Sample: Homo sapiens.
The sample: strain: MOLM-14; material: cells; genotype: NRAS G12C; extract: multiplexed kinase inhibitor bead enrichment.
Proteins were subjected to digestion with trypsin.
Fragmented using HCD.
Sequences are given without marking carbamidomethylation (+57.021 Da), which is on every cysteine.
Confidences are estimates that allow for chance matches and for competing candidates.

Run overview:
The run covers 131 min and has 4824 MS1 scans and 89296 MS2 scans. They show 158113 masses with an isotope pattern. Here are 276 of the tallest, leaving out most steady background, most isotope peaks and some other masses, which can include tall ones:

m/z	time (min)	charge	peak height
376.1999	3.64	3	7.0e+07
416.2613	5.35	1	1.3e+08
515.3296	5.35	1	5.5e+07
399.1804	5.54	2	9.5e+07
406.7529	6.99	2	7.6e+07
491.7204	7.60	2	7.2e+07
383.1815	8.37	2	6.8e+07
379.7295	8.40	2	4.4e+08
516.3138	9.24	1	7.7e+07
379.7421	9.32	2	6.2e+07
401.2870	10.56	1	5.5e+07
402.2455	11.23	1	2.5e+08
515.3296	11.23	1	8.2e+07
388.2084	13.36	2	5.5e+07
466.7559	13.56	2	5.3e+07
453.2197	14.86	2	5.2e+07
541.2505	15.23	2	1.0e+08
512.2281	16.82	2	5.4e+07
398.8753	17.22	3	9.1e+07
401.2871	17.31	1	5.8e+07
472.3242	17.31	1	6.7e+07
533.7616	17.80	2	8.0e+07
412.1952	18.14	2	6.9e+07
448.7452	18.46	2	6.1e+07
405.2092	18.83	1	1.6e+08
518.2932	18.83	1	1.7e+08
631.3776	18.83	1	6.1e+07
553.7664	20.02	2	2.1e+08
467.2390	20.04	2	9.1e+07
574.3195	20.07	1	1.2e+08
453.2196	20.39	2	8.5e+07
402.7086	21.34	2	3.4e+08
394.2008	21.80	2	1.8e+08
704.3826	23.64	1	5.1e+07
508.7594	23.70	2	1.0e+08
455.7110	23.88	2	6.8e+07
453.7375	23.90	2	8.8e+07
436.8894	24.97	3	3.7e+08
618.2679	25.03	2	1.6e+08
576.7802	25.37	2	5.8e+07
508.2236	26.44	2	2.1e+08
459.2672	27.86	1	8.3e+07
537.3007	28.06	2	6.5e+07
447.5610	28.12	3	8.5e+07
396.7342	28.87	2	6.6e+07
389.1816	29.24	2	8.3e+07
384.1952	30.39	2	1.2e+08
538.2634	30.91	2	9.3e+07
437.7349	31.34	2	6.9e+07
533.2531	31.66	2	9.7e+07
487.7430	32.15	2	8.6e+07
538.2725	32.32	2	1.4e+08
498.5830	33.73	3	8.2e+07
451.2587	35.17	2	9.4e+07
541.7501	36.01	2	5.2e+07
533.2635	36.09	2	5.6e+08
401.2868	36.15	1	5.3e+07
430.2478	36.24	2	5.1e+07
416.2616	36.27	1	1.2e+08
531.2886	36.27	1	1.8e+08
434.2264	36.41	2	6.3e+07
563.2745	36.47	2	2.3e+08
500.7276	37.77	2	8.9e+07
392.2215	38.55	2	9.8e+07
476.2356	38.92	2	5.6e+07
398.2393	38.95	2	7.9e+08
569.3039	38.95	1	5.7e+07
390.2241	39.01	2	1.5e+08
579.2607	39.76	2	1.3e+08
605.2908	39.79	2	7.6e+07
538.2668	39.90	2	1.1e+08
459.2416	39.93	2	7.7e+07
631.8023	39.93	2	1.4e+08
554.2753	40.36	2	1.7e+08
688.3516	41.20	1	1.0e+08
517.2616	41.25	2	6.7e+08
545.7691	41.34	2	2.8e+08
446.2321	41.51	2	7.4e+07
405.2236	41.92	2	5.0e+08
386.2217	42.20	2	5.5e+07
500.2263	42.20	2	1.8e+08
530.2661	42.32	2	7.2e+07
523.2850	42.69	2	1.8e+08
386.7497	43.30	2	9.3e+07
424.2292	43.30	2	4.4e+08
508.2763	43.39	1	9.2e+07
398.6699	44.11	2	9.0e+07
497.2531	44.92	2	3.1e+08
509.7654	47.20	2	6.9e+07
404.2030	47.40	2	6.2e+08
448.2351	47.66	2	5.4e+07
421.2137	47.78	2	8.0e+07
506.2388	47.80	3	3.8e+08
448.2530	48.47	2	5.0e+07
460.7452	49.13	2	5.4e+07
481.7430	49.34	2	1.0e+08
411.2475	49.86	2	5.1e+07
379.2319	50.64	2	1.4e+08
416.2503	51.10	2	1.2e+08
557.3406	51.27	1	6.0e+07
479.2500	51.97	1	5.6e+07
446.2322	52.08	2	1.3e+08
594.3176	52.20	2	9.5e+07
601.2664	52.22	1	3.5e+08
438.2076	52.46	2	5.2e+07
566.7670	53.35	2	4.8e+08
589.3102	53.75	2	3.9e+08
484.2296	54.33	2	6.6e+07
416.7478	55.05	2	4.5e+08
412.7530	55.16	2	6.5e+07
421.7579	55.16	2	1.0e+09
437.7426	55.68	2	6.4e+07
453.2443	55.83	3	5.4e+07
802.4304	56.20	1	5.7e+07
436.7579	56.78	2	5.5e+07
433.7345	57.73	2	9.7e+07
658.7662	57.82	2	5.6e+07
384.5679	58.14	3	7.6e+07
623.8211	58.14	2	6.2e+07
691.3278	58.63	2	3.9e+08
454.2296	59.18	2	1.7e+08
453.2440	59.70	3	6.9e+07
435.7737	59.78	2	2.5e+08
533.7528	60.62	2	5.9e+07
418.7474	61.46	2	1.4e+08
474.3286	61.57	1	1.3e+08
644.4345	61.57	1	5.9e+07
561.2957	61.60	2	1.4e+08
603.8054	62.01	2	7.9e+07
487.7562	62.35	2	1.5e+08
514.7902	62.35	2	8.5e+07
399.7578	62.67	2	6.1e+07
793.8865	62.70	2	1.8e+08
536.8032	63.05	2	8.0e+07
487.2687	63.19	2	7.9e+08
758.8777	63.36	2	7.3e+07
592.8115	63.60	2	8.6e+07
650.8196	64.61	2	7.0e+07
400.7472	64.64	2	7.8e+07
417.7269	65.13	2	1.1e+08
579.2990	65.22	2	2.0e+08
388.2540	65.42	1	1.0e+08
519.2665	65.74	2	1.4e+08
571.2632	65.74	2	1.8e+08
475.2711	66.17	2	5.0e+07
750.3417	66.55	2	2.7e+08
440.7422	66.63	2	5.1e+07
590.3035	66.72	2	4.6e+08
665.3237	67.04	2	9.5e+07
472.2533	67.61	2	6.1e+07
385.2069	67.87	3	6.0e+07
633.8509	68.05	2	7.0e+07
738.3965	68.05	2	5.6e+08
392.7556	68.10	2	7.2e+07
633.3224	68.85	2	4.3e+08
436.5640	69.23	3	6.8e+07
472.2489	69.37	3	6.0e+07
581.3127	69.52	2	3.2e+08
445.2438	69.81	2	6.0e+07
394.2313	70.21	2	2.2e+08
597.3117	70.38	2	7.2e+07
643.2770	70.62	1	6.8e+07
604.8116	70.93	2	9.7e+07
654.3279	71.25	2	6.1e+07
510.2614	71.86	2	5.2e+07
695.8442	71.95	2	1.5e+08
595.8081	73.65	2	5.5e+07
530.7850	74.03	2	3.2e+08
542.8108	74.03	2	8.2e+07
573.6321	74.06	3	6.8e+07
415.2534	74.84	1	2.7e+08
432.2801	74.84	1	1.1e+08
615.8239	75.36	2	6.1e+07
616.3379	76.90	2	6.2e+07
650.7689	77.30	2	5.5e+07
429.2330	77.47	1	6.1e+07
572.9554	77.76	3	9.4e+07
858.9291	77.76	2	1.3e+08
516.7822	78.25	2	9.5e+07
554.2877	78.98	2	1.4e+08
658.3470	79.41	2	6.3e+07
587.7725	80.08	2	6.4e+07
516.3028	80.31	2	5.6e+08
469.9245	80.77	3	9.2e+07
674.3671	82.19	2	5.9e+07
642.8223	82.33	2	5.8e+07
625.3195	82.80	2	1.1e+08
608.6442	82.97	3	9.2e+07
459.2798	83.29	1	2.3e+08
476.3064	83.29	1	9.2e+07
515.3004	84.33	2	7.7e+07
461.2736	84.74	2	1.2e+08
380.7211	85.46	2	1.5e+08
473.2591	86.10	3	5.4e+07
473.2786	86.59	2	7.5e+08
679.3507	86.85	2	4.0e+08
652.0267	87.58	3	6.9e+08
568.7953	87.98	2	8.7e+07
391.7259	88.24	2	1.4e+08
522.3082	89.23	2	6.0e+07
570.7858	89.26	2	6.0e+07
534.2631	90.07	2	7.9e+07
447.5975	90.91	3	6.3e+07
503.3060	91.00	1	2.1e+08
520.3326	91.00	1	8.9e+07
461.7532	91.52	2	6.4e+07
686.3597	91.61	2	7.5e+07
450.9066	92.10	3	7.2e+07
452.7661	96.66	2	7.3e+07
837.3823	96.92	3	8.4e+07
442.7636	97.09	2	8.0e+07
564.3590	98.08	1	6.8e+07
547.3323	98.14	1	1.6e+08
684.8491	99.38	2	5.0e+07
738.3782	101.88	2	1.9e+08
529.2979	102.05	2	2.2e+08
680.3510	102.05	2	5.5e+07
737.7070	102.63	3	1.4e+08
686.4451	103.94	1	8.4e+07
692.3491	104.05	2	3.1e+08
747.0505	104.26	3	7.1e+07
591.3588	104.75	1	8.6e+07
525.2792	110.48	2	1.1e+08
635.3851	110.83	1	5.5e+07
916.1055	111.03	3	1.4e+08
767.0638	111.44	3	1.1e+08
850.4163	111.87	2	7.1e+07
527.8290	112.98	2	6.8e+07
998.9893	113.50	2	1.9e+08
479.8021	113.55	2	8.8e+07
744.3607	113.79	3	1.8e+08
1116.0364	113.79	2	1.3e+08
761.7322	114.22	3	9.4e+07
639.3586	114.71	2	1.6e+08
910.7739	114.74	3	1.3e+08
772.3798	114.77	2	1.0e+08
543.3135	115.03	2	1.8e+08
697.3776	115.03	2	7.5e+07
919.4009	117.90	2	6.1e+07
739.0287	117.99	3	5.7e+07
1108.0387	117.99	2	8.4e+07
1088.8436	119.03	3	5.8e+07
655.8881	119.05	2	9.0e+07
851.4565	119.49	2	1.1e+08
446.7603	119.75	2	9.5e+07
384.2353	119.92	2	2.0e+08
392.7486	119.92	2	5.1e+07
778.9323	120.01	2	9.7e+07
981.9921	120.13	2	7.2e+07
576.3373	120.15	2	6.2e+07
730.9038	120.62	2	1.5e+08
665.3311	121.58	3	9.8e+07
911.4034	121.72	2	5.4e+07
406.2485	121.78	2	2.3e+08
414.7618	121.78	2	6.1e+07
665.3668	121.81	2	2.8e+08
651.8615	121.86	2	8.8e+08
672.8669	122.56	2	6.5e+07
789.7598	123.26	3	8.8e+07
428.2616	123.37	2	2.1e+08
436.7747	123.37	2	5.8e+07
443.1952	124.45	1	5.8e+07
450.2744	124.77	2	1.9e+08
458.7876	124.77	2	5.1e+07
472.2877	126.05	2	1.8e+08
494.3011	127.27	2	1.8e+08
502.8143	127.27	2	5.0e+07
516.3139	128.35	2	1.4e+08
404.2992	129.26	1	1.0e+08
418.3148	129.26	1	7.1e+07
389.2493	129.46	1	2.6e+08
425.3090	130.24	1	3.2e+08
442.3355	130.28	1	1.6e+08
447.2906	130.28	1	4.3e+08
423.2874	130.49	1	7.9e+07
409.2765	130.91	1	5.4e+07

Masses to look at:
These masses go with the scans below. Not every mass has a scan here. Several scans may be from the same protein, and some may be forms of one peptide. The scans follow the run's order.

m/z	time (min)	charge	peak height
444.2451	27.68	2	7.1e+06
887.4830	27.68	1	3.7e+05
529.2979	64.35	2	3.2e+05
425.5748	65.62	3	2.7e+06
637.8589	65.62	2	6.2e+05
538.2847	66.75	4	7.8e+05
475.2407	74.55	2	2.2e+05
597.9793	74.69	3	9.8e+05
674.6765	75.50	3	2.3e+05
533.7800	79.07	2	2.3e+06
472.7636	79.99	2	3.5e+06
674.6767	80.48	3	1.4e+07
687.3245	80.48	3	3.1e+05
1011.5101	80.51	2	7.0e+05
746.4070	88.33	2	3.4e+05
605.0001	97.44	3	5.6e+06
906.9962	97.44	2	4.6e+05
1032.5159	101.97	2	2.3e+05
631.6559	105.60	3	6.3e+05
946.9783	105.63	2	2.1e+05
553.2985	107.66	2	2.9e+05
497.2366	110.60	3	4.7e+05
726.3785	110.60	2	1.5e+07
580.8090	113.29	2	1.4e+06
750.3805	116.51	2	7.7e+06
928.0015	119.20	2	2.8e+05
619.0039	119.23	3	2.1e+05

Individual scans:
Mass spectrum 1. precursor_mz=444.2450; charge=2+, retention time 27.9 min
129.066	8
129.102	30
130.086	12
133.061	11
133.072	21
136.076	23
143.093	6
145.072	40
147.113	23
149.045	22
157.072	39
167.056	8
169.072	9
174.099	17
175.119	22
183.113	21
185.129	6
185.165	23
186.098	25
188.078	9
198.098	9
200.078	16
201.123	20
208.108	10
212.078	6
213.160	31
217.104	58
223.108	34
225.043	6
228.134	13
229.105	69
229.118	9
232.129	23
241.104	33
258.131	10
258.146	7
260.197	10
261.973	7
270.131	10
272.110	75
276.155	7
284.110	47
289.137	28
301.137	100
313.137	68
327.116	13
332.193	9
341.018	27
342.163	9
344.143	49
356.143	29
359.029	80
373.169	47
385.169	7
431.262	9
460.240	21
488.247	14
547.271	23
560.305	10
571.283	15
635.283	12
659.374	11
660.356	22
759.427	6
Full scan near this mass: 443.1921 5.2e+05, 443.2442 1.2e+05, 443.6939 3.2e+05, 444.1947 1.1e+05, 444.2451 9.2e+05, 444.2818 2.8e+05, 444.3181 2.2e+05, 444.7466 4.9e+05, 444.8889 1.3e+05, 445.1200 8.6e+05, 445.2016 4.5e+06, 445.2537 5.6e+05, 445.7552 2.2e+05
Rank 1: GAVLSPSEK (highly likely)
From: Interleukin-1 receptor-associated kinase 3 (IRAK3, Q9Y616)
Assigned peaks:
- 147.113: y1
- 276.155: y2
- 460.240: y4
- 547.271: y5
- 660.356: y6
- 759.427: y7
- 129.066: b2
- 228.134: b3
- 129.102: y1-H2O
- 130.086: y1-NH3
- 258.146: y2-H2O

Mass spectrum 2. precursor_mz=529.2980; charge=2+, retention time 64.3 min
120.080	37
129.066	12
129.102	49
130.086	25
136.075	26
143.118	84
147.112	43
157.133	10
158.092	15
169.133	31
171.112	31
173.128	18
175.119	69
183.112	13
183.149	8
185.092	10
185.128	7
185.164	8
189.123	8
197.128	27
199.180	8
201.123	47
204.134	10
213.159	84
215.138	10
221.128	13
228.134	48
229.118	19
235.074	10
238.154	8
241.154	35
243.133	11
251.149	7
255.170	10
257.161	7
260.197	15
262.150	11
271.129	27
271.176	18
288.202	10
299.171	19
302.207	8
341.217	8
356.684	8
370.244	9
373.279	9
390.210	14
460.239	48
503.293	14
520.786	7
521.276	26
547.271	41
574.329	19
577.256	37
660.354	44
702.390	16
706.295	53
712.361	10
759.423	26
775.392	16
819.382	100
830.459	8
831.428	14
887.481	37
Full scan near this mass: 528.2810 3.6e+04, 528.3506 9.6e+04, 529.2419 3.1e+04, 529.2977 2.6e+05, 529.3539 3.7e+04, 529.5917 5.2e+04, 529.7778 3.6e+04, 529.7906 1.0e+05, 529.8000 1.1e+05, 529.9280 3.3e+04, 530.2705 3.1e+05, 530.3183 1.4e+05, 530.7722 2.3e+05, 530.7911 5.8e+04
Relative to scan 1, this peptide measures about 170.11 Da heavier. The peaks in common include that scan's y1, y4, y5, y6 and y7. Shifted by that mass: that scan's b2 to 299.171 (b4 here).
Rank 1: GLGAVLSPSEK (almost certain)
From: a variant or close relative of Interleukin-1 receptor-associated kinase 3 (IRAK3, Q9Y616)
Assigned peaks:
- 147.112: y1
- 460.239: y4
- 547.271: y5
- 660.354: y6
- 759.423: y7
- 830.459: y8
- 887.481: y9
- 171.112: b2
- 228.134: b3
- 299.171: b4
- 129.102: y1-H2O
- 130.086: y1-NH3
- 143.118: a2
- 271.176: a4
- 520.786: precursor-NH3 2+
- 341.217: internal LGAV

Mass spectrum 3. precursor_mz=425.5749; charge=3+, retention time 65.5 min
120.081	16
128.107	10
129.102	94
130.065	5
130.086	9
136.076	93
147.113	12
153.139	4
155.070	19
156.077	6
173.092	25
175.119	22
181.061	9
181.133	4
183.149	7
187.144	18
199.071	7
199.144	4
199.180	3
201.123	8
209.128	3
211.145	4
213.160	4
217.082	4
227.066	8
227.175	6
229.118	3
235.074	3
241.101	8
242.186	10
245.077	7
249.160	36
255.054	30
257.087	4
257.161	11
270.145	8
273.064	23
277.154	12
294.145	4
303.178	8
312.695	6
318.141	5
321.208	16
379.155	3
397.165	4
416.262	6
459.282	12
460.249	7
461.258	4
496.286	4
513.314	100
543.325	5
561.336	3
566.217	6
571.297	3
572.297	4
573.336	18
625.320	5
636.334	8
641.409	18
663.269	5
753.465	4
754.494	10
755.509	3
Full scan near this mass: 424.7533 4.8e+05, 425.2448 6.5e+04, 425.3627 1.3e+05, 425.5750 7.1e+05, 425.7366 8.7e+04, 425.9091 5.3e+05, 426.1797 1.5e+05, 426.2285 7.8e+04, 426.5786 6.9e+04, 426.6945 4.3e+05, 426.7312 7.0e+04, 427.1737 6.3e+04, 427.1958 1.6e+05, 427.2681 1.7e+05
Rank 1: EDLYLKPIQR (almost certain)
From: Elongation factor 2 (EEF2, P13639)
Assigned peaks:
- 175.119: y1
- 303.178: y2
- 416.262: y3
- 513.314: y4
- 257.161: y4 2+
- 641.409: y5
- 321.208: y5 2+
- 754.494: y6
- 459.282: y7 2+
- 573.336: y9 2+
- 245.077: b2
- 496.286: y4-NH3
- 312.695: y5-NH3 2+
- 227.066: b2-H2O
- 217.082: a2
- 183.149: internal PI-CO
- 201.123: internal DL-CO
- 211.145: internal PI
- 229.118: internal DL
- 242.186: internal LK
- 249.160: internal LY-CO
- 277.154: internal LY
- 136.076: imm(Y)

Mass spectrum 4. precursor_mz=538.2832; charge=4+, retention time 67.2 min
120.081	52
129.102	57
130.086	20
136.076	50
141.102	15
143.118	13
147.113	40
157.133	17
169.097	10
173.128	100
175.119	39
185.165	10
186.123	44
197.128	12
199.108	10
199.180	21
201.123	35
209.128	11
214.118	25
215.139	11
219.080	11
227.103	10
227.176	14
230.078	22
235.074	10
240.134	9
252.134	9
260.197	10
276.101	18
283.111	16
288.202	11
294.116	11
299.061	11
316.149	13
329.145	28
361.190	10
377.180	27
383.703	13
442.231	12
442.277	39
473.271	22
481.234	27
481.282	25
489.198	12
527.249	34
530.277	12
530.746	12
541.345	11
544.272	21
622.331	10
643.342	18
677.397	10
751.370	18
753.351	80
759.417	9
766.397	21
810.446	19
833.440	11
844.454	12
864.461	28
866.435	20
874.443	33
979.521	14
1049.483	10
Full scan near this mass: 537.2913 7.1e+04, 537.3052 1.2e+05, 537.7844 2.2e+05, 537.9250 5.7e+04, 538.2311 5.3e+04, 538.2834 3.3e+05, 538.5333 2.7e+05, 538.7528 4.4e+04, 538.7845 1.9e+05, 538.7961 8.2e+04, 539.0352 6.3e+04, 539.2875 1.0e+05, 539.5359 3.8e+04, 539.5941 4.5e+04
Rank 1: KETANVTVDNVLIPEHNEK (highly likely)
From: Interleukin-1 receptor-associated kinase 3 (IRAK3, Q9Y616)
Assigned peaks:
- 147.113: y1
- 753.351: y6
- 377.180: y6 2+
- 866.435: y7
- 979.521: y8
- 544.272: b5
- 643.342: b6
- 129.102: y1-H2O
- 130.086: y1-NH3
- 240.134: b2-H2O
- 316.149: internal TVD
- 329.145: internal VDN
- 442.231: internal DNVL

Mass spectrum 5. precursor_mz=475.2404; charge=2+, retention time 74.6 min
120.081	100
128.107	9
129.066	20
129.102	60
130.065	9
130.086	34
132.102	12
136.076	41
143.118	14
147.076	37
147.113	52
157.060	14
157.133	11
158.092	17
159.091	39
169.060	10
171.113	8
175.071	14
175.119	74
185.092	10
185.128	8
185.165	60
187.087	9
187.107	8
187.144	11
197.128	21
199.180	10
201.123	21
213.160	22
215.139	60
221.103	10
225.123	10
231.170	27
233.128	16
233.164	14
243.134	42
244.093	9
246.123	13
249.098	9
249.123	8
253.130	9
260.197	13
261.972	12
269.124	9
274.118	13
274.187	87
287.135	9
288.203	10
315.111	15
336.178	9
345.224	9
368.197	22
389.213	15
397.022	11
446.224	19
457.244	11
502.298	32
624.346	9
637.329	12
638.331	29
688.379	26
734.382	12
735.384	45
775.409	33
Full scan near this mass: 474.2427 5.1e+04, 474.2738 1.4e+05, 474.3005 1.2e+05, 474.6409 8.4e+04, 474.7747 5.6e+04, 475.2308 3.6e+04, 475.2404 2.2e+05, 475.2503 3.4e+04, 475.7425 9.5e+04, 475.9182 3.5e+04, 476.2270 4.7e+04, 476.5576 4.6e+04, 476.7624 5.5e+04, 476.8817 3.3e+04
Rank 1: SSSWLDVR (almost certain)
From: Interleukin-1 receptor-associated kinase 3 (IRAK3, Q9Y616)
Assigned peaks:
- 175.119: y1
- 274.187: y2
- 389.213: y3
- 502.298: y4
- 688.379: y5
- 775.409: y6
- 175.071: b2
- 158.092: y1-NH3
- 336.178: y5-NH3 2+
- 157.060: b2-H2O
- 244.093: b3-H2O
- 147.076: a2
- 159.091: imm(W)

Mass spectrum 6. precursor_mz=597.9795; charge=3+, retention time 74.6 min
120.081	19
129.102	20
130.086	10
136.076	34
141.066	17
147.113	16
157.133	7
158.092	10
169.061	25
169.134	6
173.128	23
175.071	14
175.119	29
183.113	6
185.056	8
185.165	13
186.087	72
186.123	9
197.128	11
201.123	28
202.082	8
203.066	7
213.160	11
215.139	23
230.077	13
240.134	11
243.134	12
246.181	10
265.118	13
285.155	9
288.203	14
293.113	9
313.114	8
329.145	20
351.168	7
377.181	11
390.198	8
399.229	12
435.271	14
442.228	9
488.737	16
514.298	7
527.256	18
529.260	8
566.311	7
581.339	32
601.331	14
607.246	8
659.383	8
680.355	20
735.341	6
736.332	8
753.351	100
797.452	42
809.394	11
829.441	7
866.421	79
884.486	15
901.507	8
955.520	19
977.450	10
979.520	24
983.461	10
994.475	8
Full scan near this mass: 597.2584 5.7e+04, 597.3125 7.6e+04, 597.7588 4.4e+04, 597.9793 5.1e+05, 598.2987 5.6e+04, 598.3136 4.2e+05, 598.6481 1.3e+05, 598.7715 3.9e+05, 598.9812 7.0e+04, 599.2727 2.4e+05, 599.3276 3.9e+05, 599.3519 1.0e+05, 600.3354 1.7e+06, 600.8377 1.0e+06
Relative to scan 4, the neutral mass is about 358.19 Da lighter. The peaks in common include that scan's y1, y6, y6 2+ and y8. Moved by the same mass: that scan's b5 to 186.087 (b2 here), b6 to 285.155 (b3 here).
Rank 1: ANVTVDNVLIPEHNEK (almost certain)
From: Interleukin-1 receptor-associated kinase 3 (IRAK3, Q9Y616)
Assigned peaks:
- 147.113: y1
- 390.198: y3
- 527.256: y4
- 753.351: y6
- 377.181: y6 2+
- 979.520: y8
- 186.087: b2
- 285.155: b3
- 129.102: y1-H2O
- 130.086: y1-NH3
- 735.341: y6-H2O
- 736.332: y6-NH3
- 169.061: b2-NH3
- 158.092: a2
- 329.145: internal VDN
- 442.228: internal DNVL
- 607.246: internal PEHNE

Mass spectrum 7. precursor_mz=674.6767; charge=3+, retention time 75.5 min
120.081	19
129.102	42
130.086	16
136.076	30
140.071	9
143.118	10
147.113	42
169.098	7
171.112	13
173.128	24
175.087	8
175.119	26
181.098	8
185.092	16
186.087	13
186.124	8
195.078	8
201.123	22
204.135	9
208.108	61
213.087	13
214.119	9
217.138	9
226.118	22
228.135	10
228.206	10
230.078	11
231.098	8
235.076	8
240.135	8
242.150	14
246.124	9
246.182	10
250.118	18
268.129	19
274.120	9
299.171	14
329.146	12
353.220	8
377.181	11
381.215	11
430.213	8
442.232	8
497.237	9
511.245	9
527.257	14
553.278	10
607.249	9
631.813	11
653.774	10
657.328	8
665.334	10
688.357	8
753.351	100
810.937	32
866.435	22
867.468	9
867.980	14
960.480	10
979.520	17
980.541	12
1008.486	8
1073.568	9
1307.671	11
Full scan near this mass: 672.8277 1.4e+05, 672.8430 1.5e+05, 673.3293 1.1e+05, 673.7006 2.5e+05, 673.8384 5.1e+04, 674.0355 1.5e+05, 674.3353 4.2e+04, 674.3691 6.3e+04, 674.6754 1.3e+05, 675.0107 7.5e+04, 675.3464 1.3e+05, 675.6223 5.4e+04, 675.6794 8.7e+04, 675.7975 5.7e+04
Relative to scan 4, the neutral mass is about 128.10 Da lighter. The peaks in common include that scan's y1, y6, y6 2+, y7 and y8.
Rank 1: ETANVTVDNVLIPEHNEK (highly likely)
From: Interleukin-1 receptor-associated kinase 3 (IRAK3, Q9Y616)
Assigned peaks:
- 147.113: y1
- 527.257: y4
- 753.351: y6
- 377.181: y6 2+
- 866.435: y7
- 979.520: y8
- 231.098: b2
- 129.102: y1-H2O
- 130.086: y1-NH3
- 213.087: b2-H2O
- 497.237: b5-H2O
- 329.146: internal VDN
- 442.232: internal DNVL
- 607.249: internal PEHNE

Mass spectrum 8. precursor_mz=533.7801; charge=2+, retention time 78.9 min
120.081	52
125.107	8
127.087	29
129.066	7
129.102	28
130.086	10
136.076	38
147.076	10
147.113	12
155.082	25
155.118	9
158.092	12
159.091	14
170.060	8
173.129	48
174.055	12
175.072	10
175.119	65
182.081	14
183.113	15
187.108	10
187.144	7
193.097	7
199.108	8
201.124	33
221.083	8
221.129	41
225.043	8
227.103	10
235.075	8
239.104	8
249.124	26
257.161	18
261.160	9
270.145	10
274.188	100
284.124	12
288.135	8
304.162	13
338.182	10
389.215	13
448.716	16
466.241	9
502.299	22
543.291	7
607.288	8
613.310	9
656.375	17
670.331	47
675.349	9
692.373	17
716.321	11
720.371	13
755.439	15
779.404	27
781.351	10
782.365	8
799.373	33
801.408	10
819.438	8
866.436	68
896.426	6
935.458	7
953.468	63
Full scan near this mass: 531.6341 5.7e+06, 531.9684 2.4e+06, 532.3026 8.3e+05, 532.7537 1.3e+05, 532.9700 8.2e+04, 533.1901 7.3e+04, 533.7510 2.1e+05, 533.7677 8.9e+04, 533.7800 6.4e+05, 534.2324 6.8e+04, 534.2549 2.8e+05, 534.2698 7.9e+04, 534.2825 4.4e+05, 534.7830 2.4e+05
Relative to scan 5, this peptide measures about 117.08 Da heavier. The peaks in common include that scan's y1, y2, y3 and y4.
Rank 1: LSSSW[Trp->Kynurenin]LDVR (highly likely)
From: Interleukin-1 receptor-associated kinase 3 (IRAK3, Q9Y616)
Assigned peaks:
- 175.119: y1
- 274.188: y2
- 389.215: y3
- 502.299: y4
- 692.373: y5
- 779.404: y6
- 866.436: y7
- 953.468: y8
- 201.124: b2
- 158.092: y1-NH3
- 257.161: y2-NH3
- 675.349: y5-NH3
- 935.458: y8-H2O
- 183.113: b2-H2O
- 270.145: b3-H2O
- 173.129: a2
- 147.076: internal SS-CO
- 175.072: internal SS
- 159.091: imm(W)

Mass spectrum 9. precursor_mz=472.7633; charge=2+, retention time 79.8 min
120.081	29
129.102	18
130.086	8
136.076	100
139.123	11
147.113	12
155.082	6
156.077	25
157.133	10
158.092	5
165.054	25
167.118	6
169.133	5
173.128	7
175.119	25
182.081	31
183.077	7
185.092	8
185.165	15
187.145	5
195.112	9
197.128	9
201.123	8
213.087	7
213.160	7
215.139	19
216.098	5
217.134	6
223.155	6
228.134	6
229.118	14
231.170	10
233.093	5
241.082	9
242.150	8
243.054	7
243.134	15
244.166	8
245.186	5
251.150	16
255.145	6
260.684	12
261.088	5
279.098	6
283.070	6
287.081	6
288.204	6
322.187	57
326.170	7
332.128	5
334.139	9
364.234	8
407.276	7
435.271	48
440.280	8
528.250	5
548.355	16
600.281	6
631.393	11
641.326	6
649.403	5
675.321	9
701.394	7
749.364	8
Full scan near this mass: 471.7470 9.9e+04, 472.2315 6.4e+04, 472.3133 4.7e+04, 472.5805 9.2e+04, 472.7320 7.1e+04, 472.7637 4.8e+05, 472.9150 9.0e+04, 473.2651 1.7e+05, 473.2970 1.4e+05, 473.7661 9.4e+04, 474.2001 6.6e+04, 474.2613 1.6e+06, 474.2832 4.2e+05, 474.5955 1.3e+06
Rank 1: AIHLITNY (almost certain)
From: Interleukin-1 receptor-associated kinase 3 (IRAK3, Q9Y616)
Assigned peaks:
- 182.081: y1
- 322.187: b3
- 435.271: b4
- 548.355: b5
- 649.403: b6
- 279.098: y2-NH3
- 167.118: b2-H2O
- 631.393: b6-H2O
- 157.133: a2
- 407.276: a4
- 364.234: internal IHL
- 136.076: imm(Y)

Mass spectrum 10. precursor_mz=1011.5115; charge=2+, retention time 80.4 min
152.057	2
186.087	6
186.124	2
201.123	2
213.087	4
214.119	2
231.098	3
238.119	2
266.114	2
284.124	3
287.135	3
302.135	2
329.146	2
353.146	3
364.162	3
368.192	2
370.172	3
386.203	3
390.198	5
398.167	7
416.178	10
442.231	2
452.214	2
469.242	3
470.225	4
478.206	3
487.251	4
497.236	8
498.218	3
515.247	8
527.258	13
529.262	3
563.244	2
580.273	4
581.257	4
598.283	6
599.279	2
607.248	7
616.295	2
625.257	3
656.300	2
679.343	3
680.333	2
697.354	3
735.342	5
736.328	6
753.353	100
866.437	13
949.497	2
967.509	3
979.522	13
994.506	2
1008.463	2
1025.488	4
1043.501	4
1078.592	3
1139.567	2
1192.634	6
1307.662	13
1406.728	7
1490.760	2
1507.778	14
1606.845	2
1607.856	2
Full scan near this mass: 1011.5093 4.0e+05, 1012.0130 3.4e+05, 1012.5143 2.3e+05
Same neutral mass as scan 7, at another charge, but 5 min later. Recurring here: scan 7's b2, y4, y6, y7 and y8.
Rank 1: ETANVTVDNVLIPEHNEK (almost certain)
From: Interleukin-1 receptor-associated kinase 3 (IRAK3, Q9Y616)
Assigned peaks:
- 390.198: y3
- 527.258: y4
- 656.300: y5
- 753.353: y6
- 866.437: y7
- 979.522: y8
- 1078.592: y9
- 1192.634: y10
- 1307.662: y11
- 1406.728: y12
- 1507.778: y13
- 1606.845: y14
- 231.098: b2
- 302.135: b3
- 416.178: b4
- 515.247: b5
- 616.295: b6
- 1043.501: b10
- 735.342: y6-H2O
- 736.328: y6-NH3
- 1490.760: y13-NH3
- 213.087: b2-H2O
- 284.124: b3-H2O
- 398.167: b4-H2O
- 497.236: b5-H2O
- 498.218: b5-NH3
- 598.283: b6-H2O
- 697.354: b7-H2O
- 1025.488: b10-H2O
- 1139.567: b11-NH3
- 487.251: a5
- 186.087: internal AN
- 186.124: internal NV-CO
- 201.123: internal VT
- 214.119: internal NV
- 287.135: internal TAN
- 329.146: internal VDN
- 364.162: internal PEH
- 386.203: internal TANV
- 442.231: internal DNVL
- 478.206: internal PEHN
- 607.248: internal PEHNE
- 1607.856: y14 M+1

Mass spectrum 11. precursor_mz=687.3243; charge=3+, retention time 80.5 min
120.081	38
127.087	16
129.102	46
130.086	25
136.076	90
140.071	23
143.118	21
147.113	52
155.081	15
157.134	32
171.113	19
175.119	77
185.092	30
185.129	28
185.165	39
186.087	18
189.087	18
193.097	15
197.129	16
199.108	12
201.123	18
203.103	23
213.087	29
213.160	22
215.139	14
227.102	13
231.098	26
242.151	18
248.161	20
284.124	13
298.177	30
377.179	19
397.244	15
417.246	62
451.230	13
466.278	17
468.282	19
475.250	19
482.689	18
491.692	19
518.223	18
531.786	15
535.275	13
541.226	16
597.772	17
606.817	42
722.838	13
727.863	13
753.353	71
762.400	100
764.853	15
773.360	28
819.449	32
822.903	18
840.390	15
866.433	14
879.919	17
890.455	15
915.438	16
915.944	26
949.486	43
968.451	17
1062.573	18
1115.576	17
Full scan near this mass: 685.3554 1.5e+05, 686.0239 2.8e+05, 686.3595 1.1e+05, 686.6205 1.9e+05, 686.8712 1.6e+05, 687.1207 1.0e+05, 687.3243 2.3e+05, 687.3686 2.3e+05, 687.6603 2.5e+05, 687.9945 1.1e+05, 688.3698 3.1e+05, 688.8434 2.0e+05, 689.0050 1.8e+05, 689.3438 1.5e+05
Rank 1: ETANVTVDNVLIPEHNEK with a calcium ion in place of two protons (+37.947 Da); the site is not settled (about even)
From: Interleukin-1 receptor-associated kinase 3 (IRAK3, Q9Y616), if the peptide is right
Assigned peaks:
- 147.113: y1
- 753.353: y6
- 377.179: y6 2+
- 866.433: y7
- 722.838: y12 2+
- 773.360: y13 2+
- 822.903: y14 2+
- 879.919: y15 2+
- 915.438: y16 2+
- 231.098: b2
- 129.102: y1-H2O
- 130.086: y1-NH3
- 764.853: y13-NH3 2+
- 213.087: b2-H2O
- 284.124: b3-H2O
- 203.103: a2
- 915.944: y16 2+ M+1

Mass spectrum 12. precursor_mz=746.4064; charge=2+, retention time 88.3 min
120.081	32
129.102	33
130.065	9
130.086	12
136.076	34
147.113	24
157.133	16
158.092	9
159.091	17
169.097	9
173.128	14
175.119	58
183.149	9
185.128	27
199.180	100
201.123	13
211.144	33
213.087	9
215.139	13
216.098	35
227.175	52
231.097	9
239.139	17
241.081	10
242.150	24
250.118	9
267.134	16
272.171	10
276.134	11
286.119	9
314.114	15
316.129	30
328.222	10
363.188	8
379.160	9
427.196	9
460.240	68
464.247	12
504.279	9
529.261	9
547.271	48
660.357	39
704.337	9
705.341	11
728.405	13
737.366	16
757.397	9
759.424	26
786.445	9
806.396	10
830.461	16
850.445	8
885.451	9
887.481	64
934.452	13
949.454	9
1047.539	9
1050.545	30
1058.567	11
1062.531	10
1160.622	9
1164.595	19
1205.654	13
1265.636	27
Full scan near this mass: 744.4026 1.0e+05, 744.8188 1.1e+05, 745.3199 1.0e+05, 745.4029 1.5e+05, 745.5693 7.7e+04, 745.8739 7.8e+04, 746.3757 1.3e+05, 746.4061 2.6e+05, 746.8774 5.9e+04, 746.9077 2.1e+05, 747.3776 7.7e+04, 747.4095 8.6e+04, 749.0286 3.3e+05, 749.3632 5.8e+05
Against scan 1, this peptide measures about 604.32 Da heavier. Shared peaks include that scan's y1, y4, y5, y6 and y7.
Rank 1: LITNYGAVLSPSEK (almost certain)
From: Interleukin-1 receptor-associated kinase 3 (IRAK3, Q9Y616)
Assigned peaks:
- 147.113: y1
- 363.188: y3
- 460.240: y4
- 547.271: y5
- 660.357: y6
- 759.424: y7
- 830.461: y8
- 887.481: y9
- 1050.545: y10
- 1164.595: y11
- 1265.636: y12
- 227.175: b2
- 328.222: b3
- 129.102: y1-H2O
- 130.086: y1-NH3
- 529.261: y5-H2O
- 199.180: a2
- 173.128: internal LS-CO
- 201.123: internal LS
- 215.139: internal IT
- 216.098: internal TN
- 379.160: internal TNY
- 136.076: imm(Y)

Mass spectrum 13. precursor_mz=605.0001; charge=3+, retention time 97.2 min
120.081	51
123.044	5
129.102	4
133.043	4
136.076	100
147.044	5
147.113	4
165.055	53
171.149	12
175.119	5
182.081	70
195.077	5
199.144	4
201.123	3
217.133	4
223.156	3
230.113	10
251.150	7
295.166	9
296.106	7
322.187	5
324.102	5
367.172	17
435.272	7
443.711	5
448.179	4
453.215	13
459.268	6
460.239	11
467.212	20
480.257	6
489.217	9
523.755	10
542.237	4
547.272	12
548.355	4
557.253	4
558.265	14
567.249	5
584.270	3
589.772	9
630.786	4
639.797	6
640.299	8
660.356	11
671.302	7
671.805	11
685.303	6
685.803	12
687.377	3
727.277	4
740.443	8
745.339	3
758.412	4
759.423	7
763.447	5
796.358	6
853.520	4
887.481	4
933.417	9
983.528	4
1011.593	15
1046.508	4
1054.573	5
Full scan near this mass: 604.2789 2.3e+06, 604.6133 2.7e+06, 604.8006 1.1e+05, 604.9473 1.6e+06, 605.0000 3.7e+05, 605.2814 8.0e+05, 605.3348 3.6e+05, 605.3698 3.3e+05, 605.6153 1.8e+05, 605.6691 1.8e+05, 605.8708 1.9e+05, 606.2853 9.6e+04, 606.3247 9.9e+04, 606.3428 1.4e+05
Against scan 12, the neutral mass is about 321.18 Da heavier. The peaks in common include that scan's y1, y4, y5, y6, y7 and y9. Moved by the same mass: scan 12's b2 to 548.355 (b5 here).
Rank 1: AIHLITNYGAVLSPSEK (almost certain)
From: Interleukin-1 receptor-associated kinase 3 (IRAK3, Q9Y616)
Assigned peaks:
- 147.113: y1
- 460.239: y4
- 547.272: y5
- 660.356: y6
- 759.423: y7
- 887.481: y9
- 322.187: b3
- 435.272: b4
- 548.355: b5
- 763.447: b7
- 983.528: b9
- 1054.573: b10
- 129.102: y1-H2O
- 136.076: imm(Y)

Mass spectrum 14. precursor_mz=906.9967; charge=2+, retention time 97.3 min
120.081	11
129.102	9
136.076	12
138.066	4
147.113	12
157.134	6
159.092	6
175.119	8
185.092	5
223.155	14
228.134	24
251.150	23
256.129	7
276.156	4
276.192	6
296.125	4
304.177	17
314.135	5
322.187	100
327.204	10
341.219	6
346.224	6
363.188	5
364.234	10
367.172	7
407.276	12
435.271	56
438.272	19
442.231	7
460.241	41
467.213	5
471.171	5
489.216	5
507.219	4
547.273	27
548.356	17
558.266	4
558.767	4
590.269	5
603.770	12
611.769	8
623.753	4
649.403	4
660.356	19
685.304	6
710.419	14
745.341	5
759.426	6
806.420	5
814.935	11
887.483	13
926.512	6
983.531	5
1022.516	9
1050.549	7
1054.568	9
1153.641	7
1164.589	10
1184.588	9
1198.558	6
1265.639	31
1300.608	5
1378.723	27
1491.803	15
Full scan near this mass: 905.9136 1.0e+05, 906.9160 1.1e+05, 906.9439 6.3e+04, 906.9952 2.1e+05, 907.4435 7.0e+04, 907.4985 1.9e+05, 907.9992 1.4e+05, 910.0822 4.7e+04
The same neutral mass as scan 13, at another charge and at about the same time. Recurring here: scan 13's b9, b10, y1, y4, y5, y6, y7 and y9.
Rank 1: AIHLITNYGAVLSPSEK (almost certain)
From: Interleukin-1 receptor-associated kinase 3 (IRAK3, Q9Y616)
Assigned peaks:
- 147.113: y1
- 276.156: y2
- 363.188: y3
- 460.241: y4
- 547.273: y5
- 660.356: y6
- 759.426: y7
- 887.483: y9
- 1050.549: y10
- 1164.589: y11
- 1265.639: y12
- 1378.723: y13
- 1491.803: y14
- 814.935: y15 2+
- 322.187: b3
- 435.271: b4
- 548.356: b5
- 649.403: b6
- 926.512: b8
- 983.531: b9
- 1054.568: b10
- 1153.641: b11
- 129.102: y1-H2O
- 442.231: y4-H2O
- 806.420: y15-NH3 2+
- 304.177: b3-H2O
- 157.134: a2
- 407.276: a4
- 185.092: internal SP
- 223.155: internal IH-CO
- 228.134: internal GAV
- 251.150: internal IH
- 296.125: internal PSE-H2O
- 314.135: internal PSE
- 341.219: internal GAVL
- 364.234: internal IHL
- 136.076: imm(Y)

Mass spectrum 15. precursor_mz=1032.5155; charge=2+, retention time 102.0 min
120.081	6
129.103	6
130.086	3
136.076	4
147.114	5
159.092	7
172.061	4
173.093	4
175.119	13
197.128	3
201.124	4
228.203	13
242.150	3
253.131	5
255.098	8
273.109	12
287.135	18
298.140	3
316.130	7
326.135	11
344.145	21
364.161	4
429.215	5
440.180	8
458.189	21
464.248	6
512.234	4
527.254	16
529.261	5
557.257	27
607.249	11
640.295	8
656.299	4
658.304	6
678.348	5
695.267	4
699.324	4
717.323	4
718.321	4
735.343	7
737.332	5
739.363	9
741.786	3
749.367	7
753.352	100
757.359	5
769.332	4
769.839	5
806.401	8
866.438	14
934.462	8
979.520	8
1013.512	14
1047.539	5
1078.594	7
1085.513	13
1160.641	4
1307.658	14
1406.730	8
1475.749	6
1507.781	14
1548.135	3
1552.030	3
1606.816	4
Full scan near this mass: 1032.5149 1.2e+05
Relative to scan 10, the neutral mass is about 42.01 Da heavier. Recurring here: scan 10's y5, y6, y7, y8, y9, y11, y12 and y13. Moved by the same mass: scan 10's b2 to 273.109, b3 to 344.145, b4 to 458.189, b5 to 557.257, b6 to 658.304.
Rank 1: [Acetyl]-ETANVTVDNVLIPEHNEK (highly likely)
From: Interleukin-1 receptor-associated kinase 3 (IRAK3, Q9Y616)
Assigned peaks:
- 147.114: y1
- 527.254: y4
- 656.299: y5
- 753.352: y6
- 866.438: y7
- 979.520: y8
- 1078.594: y9
- 1307.658: y11
- 1406.730: y12
- 1507.781: y13
- 172.061: b1
- 273.109: b2
- 344.145: b3
- 458.189: b4
- 557.257: b5
- 658.304: b6
- 1085.513: b10
- 129.103: y1-H2O
- 130.086: y1-NH3
- 735.343: y6-H2O
- 255.098: b2-H2O
- 326.135: b3-H2O
- 440.180: b4-H2O
- 640.295: b6-H2O
- 739.363: b7-H2O
- 529.261: a5
- 173.093: internal TA
- 201.124: internal VT
- 287.135: internal TAN
- 364.161: internal PEH
- 607.249: internal PEHNE

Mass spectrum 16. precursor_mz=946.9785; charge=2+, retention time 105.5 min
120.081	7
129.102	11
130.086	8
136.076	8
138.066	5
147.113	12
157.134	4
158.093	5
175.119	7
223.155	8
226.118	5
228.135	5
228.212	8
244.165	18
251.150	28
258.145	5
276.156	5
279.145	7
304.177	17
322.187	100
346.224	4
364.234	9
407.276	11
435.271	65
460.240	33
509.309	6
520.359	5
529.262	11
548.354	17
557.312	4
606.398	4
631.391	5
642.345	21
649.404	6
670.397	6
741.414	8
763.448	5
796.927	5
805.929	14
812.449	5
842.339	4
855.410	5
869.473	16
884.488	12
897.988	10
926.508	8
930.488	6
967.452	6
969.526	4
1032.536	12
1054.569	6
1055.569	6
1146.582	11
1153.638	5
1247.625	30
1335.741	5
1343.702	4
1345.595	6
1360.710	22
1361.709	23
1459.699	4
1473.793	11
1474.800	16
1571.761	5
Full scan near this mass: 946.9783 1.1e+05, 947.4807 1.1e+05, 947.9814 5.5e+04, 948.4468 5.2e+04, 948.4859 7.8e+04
Compared with scan 14, the neutral mass is about 79.96 Da heavier. The peaks in common include scan 14's b5, b6, b8, b10, b11, y1, y2 and y4. Shifted by that mass: that scan's y9 to 967.452, y12 to 1345.595, y14 to 1571.761.
Rank 1: AIHLITNYGAVLS[Phospho]PSEK (almost certain)
From: Interleukin-1 receptor-associated kinase 3 (IRAK3, Q9Y616)
Assigned peaks:
- 147.113: y1
- 276.156: y2
- 460.240: y4
- 967.452: y9
- 1345.595: y12
- 1571.761: y14
- 322.187: b3
- 435.271: b4
- 548.354: b5
- 649.404: b6
- 763.448: b7
- 926.508: b8
- 1054.569: b10
- 1153.638: b11
- 129.102: y1-H2O
- 130.086: y1-NH3
- 258.145: y2-H2O
- 529.262: y5-H3PO4
- 642.345: y6-H3PO4
- 741.414: y7-H3PO4
- 812.449: y8-H3PO4
- 869.473: y9-H3PO4
- 1032.536: y10-H3PO4
- 1146.582: y11-H3PO4
- 1247.625: y12-H3PO4
- 1360.710: y13-H3PO4
- 1473.793: y14-H3PO4
- 805.929: y15-H3PO4 2+
- 304.177: b3-H2O
- 631.391: b6-H2O
- 1335.741: b13-H3PO4
- 157.134: a2
- 407.276: a4
- 520.359: a5
- 897.988: precursor-H3PO4 2+
- 223.155: internal IH-CO
- 228.135: internal GAV
- 251.150: internal IH
- 364.234: internal IHL
- 136.076: imm(Y)
- 1055.569: b10 M+1
- 1361.709: y13-H3PO4 M+1
- 1474.800: y14-H3PO4 M+1

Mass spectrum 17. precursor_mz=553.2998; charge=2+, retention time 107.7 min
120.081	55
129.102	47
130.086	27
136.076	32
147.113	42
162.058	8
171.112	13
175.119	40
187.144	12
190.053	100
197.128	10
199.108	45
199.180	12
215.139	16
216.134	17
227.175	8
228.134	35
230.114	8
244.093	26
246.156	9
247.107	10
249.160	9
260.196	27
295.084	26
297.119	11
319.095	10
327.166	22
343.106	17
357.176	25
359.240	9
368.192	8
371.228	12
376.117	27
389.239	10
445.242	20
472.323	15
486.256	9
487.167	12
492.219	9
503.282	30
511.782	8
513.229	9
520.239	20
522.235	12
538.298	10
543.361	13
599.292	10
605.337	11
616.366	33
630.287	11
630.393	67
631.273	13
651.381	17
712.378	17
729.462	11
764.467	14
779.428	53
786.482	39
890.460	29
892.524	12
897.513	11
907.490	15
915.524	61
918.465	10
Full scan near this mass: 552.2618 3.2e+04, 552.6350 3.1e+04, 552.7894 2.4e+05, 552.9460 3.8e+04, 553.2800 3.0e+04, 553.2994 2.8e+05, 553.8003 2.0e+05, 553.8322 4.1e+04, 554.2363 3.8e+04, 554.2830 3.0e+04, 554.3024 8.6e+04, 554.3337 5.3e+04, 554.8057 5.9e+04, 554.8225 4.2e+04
Rank 1: [Acetyl]-GVQYLNEIK (highly likely)
From: Elongation factor 2 (EEF2, P13639)
Assigned peaks:
- 147.113: y1
- 260.196: y2
- 389.239: y3
- 503.282: y4
- 616.366: y5
- 779.428: y6
- 907.490: y7
- 199.108: b2
- 327.166: b3
- 129.102: y1-H2O
- 130.086: y1-NH3
- 371.228: y3-H2O
- 486.256: y4-NH3
- 890.460: y7-NH3
- 445.242: y7-H2O 2+
- 171.112: a2
- 357.176: internal LNE
- 520.239: internal YLNE
- 136.076: imm(Y)

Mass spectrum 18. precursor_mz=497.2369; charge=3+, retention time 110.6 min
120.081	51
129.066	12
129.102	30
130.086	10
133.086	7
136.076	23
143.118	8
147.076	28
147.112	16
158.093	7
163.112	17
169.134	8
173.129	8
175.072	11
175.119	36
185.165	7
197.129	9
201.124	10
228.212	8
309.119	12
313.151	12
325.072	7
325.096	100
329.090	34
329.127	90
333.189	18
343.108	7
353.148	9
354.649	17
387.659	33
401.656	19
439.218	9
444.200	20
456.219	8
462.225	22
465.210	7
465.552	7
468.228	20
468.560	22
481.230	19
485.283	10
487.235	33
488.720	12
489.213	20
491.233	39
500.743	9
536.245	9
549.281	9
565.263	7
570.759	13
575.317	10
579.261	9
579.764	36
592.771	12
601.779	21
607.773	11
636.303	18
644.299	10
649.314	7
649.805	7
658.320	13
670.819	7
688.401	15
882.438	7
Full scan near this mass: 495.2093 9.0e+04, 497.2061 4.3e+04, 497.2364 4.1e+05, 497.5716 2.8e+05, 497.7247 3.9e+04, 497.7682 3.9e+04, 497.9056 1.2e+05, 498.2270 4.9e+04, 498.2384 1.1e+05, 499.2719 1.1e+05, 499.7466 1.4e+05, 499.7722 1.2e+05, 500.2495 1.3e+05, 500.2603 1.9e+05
Rank 1: none found

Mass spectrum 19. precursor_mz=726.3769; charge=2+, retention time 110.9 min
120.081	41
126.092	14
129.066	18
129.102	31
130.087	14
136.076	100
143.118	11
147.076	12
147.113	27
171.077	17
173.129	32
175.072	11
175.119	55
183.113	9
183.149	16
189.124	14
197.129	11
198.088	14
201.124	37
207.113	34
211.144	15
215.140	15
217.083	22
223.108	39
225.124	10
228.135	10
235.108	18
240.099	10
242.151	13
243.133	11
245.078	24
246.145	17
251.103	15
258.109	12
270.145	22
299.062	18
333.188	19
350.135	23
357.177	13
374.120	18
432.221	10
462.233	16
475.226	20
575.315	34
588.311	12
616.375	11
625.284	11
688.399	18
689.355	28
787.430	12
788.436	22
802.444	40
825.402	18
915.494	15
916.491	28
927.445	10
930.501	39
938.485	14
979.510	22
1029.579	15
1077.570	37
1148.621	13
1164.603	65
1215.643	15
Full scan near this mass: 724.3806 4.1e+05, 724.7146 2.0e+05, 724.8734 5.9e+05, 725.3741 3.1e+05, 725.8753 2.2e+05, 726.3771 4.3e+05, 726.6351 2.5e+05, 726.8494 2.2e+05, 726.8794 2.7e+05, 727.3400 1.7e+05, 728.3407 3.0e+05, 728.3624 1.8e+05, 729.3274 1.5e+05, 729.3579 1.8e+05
Rank 1: SSISFQNIIEGTR (almost certain)
From: Interleukin-1 receptor-associated kinase 3 (IRAK3, Q9Y616)
Assigned peaks:
- 175.119: y1
- 333.188: y3
- 462.233: y4
- 575.315: y5
- 688.399: y6
- 802.444: y7
- 930.501: y8
- 1077.570: y9
- 1164.603: y10
- 175.072: b2
- 270.145: b3-H2O
- 357.177: b4-H2O
- 147.076: a2
- 120.081: imm(F)

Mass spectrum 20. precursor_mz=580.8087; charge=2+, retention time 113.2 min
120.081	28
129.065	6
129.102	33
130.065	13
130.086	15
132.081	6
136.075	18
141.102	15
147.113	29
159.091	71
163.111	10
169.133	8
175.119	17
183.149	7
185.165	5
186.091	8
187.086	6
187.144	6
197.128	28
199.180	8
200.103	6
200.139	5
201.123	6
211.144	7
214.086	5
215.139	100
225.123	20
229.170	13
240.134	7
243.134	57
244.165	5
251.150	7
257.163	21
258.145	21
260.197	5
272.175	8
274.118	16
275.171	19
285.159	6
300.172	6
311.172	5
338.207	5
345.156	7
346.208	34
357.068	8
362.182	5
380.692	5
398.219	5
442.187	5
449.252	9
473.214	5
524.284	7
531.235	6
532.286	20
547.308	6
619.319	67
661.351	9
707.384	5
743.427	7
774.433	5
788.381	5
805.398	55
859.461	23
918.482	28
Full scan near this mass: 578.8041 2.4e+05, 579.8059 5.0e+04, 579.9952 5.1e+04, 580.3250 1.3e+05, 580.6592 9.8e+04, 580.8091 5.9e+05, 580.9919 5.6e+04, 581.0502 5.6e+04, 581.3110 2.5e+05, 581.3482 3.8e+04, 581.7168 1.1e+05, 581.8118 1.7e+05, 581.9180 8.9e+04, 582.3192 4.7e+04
Rank 1: ELLWSWAQK (almost certain)
From: Interleukin-1 receptor-associated kinase 3 (IRAK3, Q9Y616)
Assigned peaks:
- 147.113: y1
- 275.171: y2
- 346.208: y3
- 532.286: y4
- 619.319: y5
- 805.398: y6
- 918.482: y7
- 243.134: b2
- 129.102: y1-H2O
- 130.086: y1-NH3
- 258.145: y2-NH3
- 225.123: b2-H2O
- 338.207: b3-H2O
- 524.284: b4-H2O
- 215.139: a2
- 200.103: internal AQ
- 272.175: internal LW-CO
- 274.118: internal WS
- 300.172: internal LW
- 345.156: internal SWA
- 473.214: internal SWAQ
- 531.235: internal WSWA
- 159.091: imm(W)

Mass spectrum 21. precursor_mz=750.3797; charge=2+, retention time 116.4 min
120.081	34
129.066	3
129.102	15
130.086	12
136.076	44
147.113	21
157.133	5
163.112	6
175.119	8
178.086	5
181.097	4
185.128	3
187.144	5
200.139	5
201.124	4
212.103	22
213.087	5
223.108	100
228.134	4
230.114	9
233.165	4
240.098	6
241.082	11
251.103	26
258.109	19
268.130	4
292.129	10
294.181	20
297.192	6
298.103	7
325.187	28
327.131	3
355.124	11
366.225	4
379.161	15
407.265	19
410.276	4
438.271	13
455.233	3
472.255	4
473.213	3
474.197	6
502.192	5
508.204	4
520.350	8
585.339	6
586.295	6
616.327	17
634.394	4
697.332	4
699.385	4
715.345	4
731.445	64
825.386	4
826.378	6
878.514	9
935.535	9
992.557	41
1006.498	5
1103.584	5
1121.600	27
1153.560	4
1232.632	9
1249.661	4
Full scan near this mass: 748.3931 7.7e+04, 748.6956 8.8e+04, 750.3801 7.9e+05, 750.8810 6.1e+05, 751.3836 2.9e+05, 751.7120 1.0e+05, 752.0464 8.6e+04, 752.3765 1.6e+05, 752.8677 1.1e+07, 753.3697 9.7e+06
Rank 1: SYQEGGFPNILFK (almost certain)
From: Interleukin-1 receptor-associated kinase 3 (IRAK3, Q9Y616)
Assigned peaks:
- 147.113: y1
- 294.181: y2
- 407.265: y3
- 520.350: y4
- 634.394: y5
- 731.445: y6
- 366.225: y6 2+
- 878.514: y7
- 935.535: y8
- 992.557: y9
- 1121.600: y10
- 1249.661: y11
- 251.103: b2
- 379.161: b3
- 508.204: b4
- 129.102: y1-H2O
- 130.086: y1-NH3
- 1103.584: y10-H2O
- 1232.632: y11-NH3
- 616.327: y11-H2O 2+
- 223.108: a2
- 200.139: internal NI-CO
- 212.103: internal PN
- 228.134: internal NI
- 230.114: internal QE-CO
- 240.098: internal QE-H2O
- 258.109: internal QE
- 292.129: internal YQ
- 325.187: internal PNI
- 438.271: internal PNIL
- 472.255: internal FPNI
- 585.339: internal PNILF
- 120.081: imm(F)
- 136.076: imm(Y)

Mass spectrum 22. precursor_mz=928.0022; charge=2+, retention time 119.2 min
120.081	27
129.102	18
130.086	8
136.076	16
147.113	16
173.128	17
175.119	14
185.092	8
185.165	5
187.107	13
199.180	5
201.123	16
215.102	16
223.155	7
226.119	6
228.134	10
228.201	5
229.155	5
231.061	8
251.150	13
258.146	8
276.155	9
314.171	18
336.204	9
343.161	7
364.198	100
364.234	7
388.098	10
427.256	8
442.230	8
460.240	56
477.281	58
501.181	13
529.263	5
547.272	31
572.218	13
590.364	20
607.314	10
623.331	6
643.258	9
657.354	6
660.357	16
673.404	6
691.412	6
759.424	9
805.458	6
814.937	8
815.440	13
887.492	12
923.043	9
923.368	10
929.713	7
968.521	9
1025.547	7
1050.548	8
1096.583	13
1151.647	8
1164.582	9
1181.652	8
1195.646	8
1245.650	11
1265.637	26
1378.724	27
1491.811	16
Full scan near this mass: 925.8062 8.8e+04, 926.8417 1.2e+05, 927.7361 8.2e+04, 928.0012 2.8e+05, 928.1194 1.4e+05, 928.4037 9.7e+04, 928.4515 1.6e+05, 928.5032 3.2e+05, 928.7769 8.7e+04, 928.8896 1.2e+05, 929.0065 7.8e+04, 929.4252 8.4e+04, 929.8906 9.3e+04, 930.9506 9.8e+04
Compared with scan 14, the neutral mass is about 42.01 Da heavier. The peaks in common include scan 14's y7, y9, y10, y11, y12, y13, y14 and y15 2+. Shifted by that mass: that scan's b3 to 364.198, b4 to 477.281, b5 to 590.364, b6 to 691.412, b8 to 968.521.
Rank 1: [Acetyl]-AIHLITNYGAVLSPSEK (highly likely)
From: Interleukin-1 receptor-associated kinase 3 (IRAK3, Q9Y616)
Assigned peaks:
- 147.113: y1
- 276.155: y2
- 460.240: y4
- 547.272: y5
- 660.357: y6
- 759.424: y7
- 887.492: y9
- 1050.548: y10
- 1164.582: y11
- 1265.637: y12
- 1378.724: y13
- 1491.811: y14
- 814.937: y15 2+
- 364.198: b3
- 477.281: b4
- 590.364: b5
- 691.412: b6
- 805.458: b7
- 968.521: b8
- 1025.547: b9
- 1096.583: b10
- 1195.646: b11
- 129.102: y1-H2O
- 130.086: y1-NH3
- 258.146: y2-H2O
- 442.230: y4-H2O
- 529.263: y5-H2O
- 673.404: b6-H2O
- 336.204: a3
- 173.128: internal LS-CO
- 185.092: internal SP
- 201.123: internal LS
- 223.155: internal IH-CO
- 228.134: internal GAV
- 251.150: internal IH
- 364.234: internal IHL
- 136.076: imm(Y)
- 815.440: y15 2+ M+1

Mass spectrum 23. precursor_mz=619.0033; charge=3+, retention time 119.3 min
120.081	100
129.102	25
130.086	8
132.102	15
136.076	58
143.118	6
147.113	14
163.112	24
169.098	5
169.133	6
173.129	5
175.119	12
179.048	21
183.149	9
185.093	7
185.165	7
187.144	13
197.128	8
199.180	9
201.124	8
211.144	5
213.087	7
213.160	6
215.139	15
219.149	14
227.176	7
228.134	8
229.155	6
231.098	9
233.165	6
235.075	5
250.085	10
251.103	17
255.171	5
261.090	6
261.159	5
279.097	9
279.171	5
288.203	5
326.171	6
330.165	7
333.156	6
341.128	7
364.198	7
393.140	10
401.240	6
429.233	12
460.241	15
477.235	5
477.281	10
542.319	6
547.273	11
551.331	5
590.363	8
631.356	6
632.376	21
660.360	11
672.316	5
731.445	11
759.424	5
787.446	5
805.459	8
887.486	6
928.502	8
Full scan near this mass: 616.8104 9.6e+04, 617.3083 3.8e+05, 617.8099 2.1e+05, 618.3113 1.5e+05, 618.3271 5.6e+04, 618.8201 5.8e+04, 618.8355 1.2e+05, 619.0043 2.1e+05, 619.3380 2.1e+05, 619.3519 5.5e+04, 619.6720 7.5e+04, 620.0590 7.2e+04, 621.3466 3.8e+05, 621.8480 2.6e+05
The same neutral mass as scan 22, at another charge and at about the same time. Recurring here: that scan's b5, b7, y1, y4, y5, y6, y7 and y9.
Rank 1: [Acetyl]-AIHLITNYGAVLSPSEK (highly likely)
From: Interleukin-1 receptor-associated kinase 3 (IRAK3, Q9Y616)
Assigned peaks:
- 147.113: y1
- 460.241: y4
- 547.273: y5
- 660.360: y6
- 759.424: y7
- 887.486: y9
- 364.198: b3
- 477.281: b4
- 590.363: b5
- 805.459: b7
- 129.102: y1-H2O
- 130.086: y1-NH3
- 787.446: b7-H2O
- 228.134: internal GAV
- 136.076: imm(Y)

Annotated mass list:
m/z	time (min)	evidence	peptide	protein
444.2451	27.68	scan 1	GAVLSPSEK	IRAK3
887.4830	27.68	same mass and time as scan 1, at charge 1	GAVLSPSEK	IRAK3
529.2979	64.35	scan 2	GLGAVLSPSEK	a variant or close relative of IRAK3
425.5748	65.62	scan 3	EDLYLKPIQR	EEF2
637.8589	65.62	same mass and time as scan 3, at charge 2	EDLYLKPIQR	EEF2
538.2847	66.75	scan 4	KETANVTVDNVLIPEHNEK	IRAK3
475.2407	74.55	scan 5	SSSWLDVR	IRAK3
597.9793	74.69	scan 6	ANVTVDNVLIPEHNEK	IRAK3
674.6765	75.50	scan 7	ETANVTVDNVLIPEHNEK	IRAK3
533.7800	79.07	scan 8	LSSSW[Trp->Kynurenin]LDVR	IRAK3
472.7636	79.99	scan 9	AIHLITNY	IRAK3
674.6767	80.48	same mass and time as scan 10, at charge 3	ETANVTVDNVLIPEHNEK	IRAK3
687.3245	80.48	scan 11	ETANVTVDNVLIPEHNEK plus a calcium ion in place of two protons (+37.947 Da), site not determined (only a guess)	IRAK3, if the peptide is right
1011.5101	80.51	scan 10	ETANVTVDNVLIPEHNEK	IRAK3
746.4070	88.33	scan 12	LITNYGAVLSPSEK	IRAK3
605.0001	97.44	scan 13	AIHLITNYGAVLSPSEK	IRAK3
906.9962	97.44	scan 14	AIHLITNYGAVLSPSEK	IRAK3
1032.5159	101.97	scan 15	[Acetyl]-ETANVTVDNVLIPEHNEK	IRAK3
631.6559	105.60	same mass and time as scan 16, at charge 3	AIHLITNYGAVLS[Phospho]PSEK	IRAK3
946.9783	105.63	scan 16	AIHLITNYGAVLS[Phospho]PSEK	IRAK3
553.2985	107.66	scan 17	[Acetyl]-GVQYLNEIK	EEF2
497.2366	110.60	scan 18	unassigned	-
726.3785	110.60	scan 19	SSISFQNIIEGTR	IRAK3
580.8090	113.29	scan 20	ELLWSWAQK	IRAK3
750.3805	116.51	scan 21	SYQEGGFPNILFK	IRAK3
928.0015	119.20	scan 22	[Acetyl]-AIHLITNYGAVLSPSEK	IRAK3
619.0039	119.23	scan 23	[Acetyl]-AIHLITNYGAVLSPSEK	IRAK3

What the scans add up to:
- Scans 1, 2, 4, 5, 6, 7, 8, 9, 10, 12, 13, 14, 15, 16, 19, 20, 21, 22 and 23: 13 peptides of Interleukin-1 receptor-associated kinase 3 (IRAK3, Q9Y616) or of its close relatives. Scan 11 may belong here too.
- Scans 3 and 17: 2 peptides of Elongation factor 2 (EEF2, P13639). These scans cover residues 440-449 and 668-676 of its 858 residues.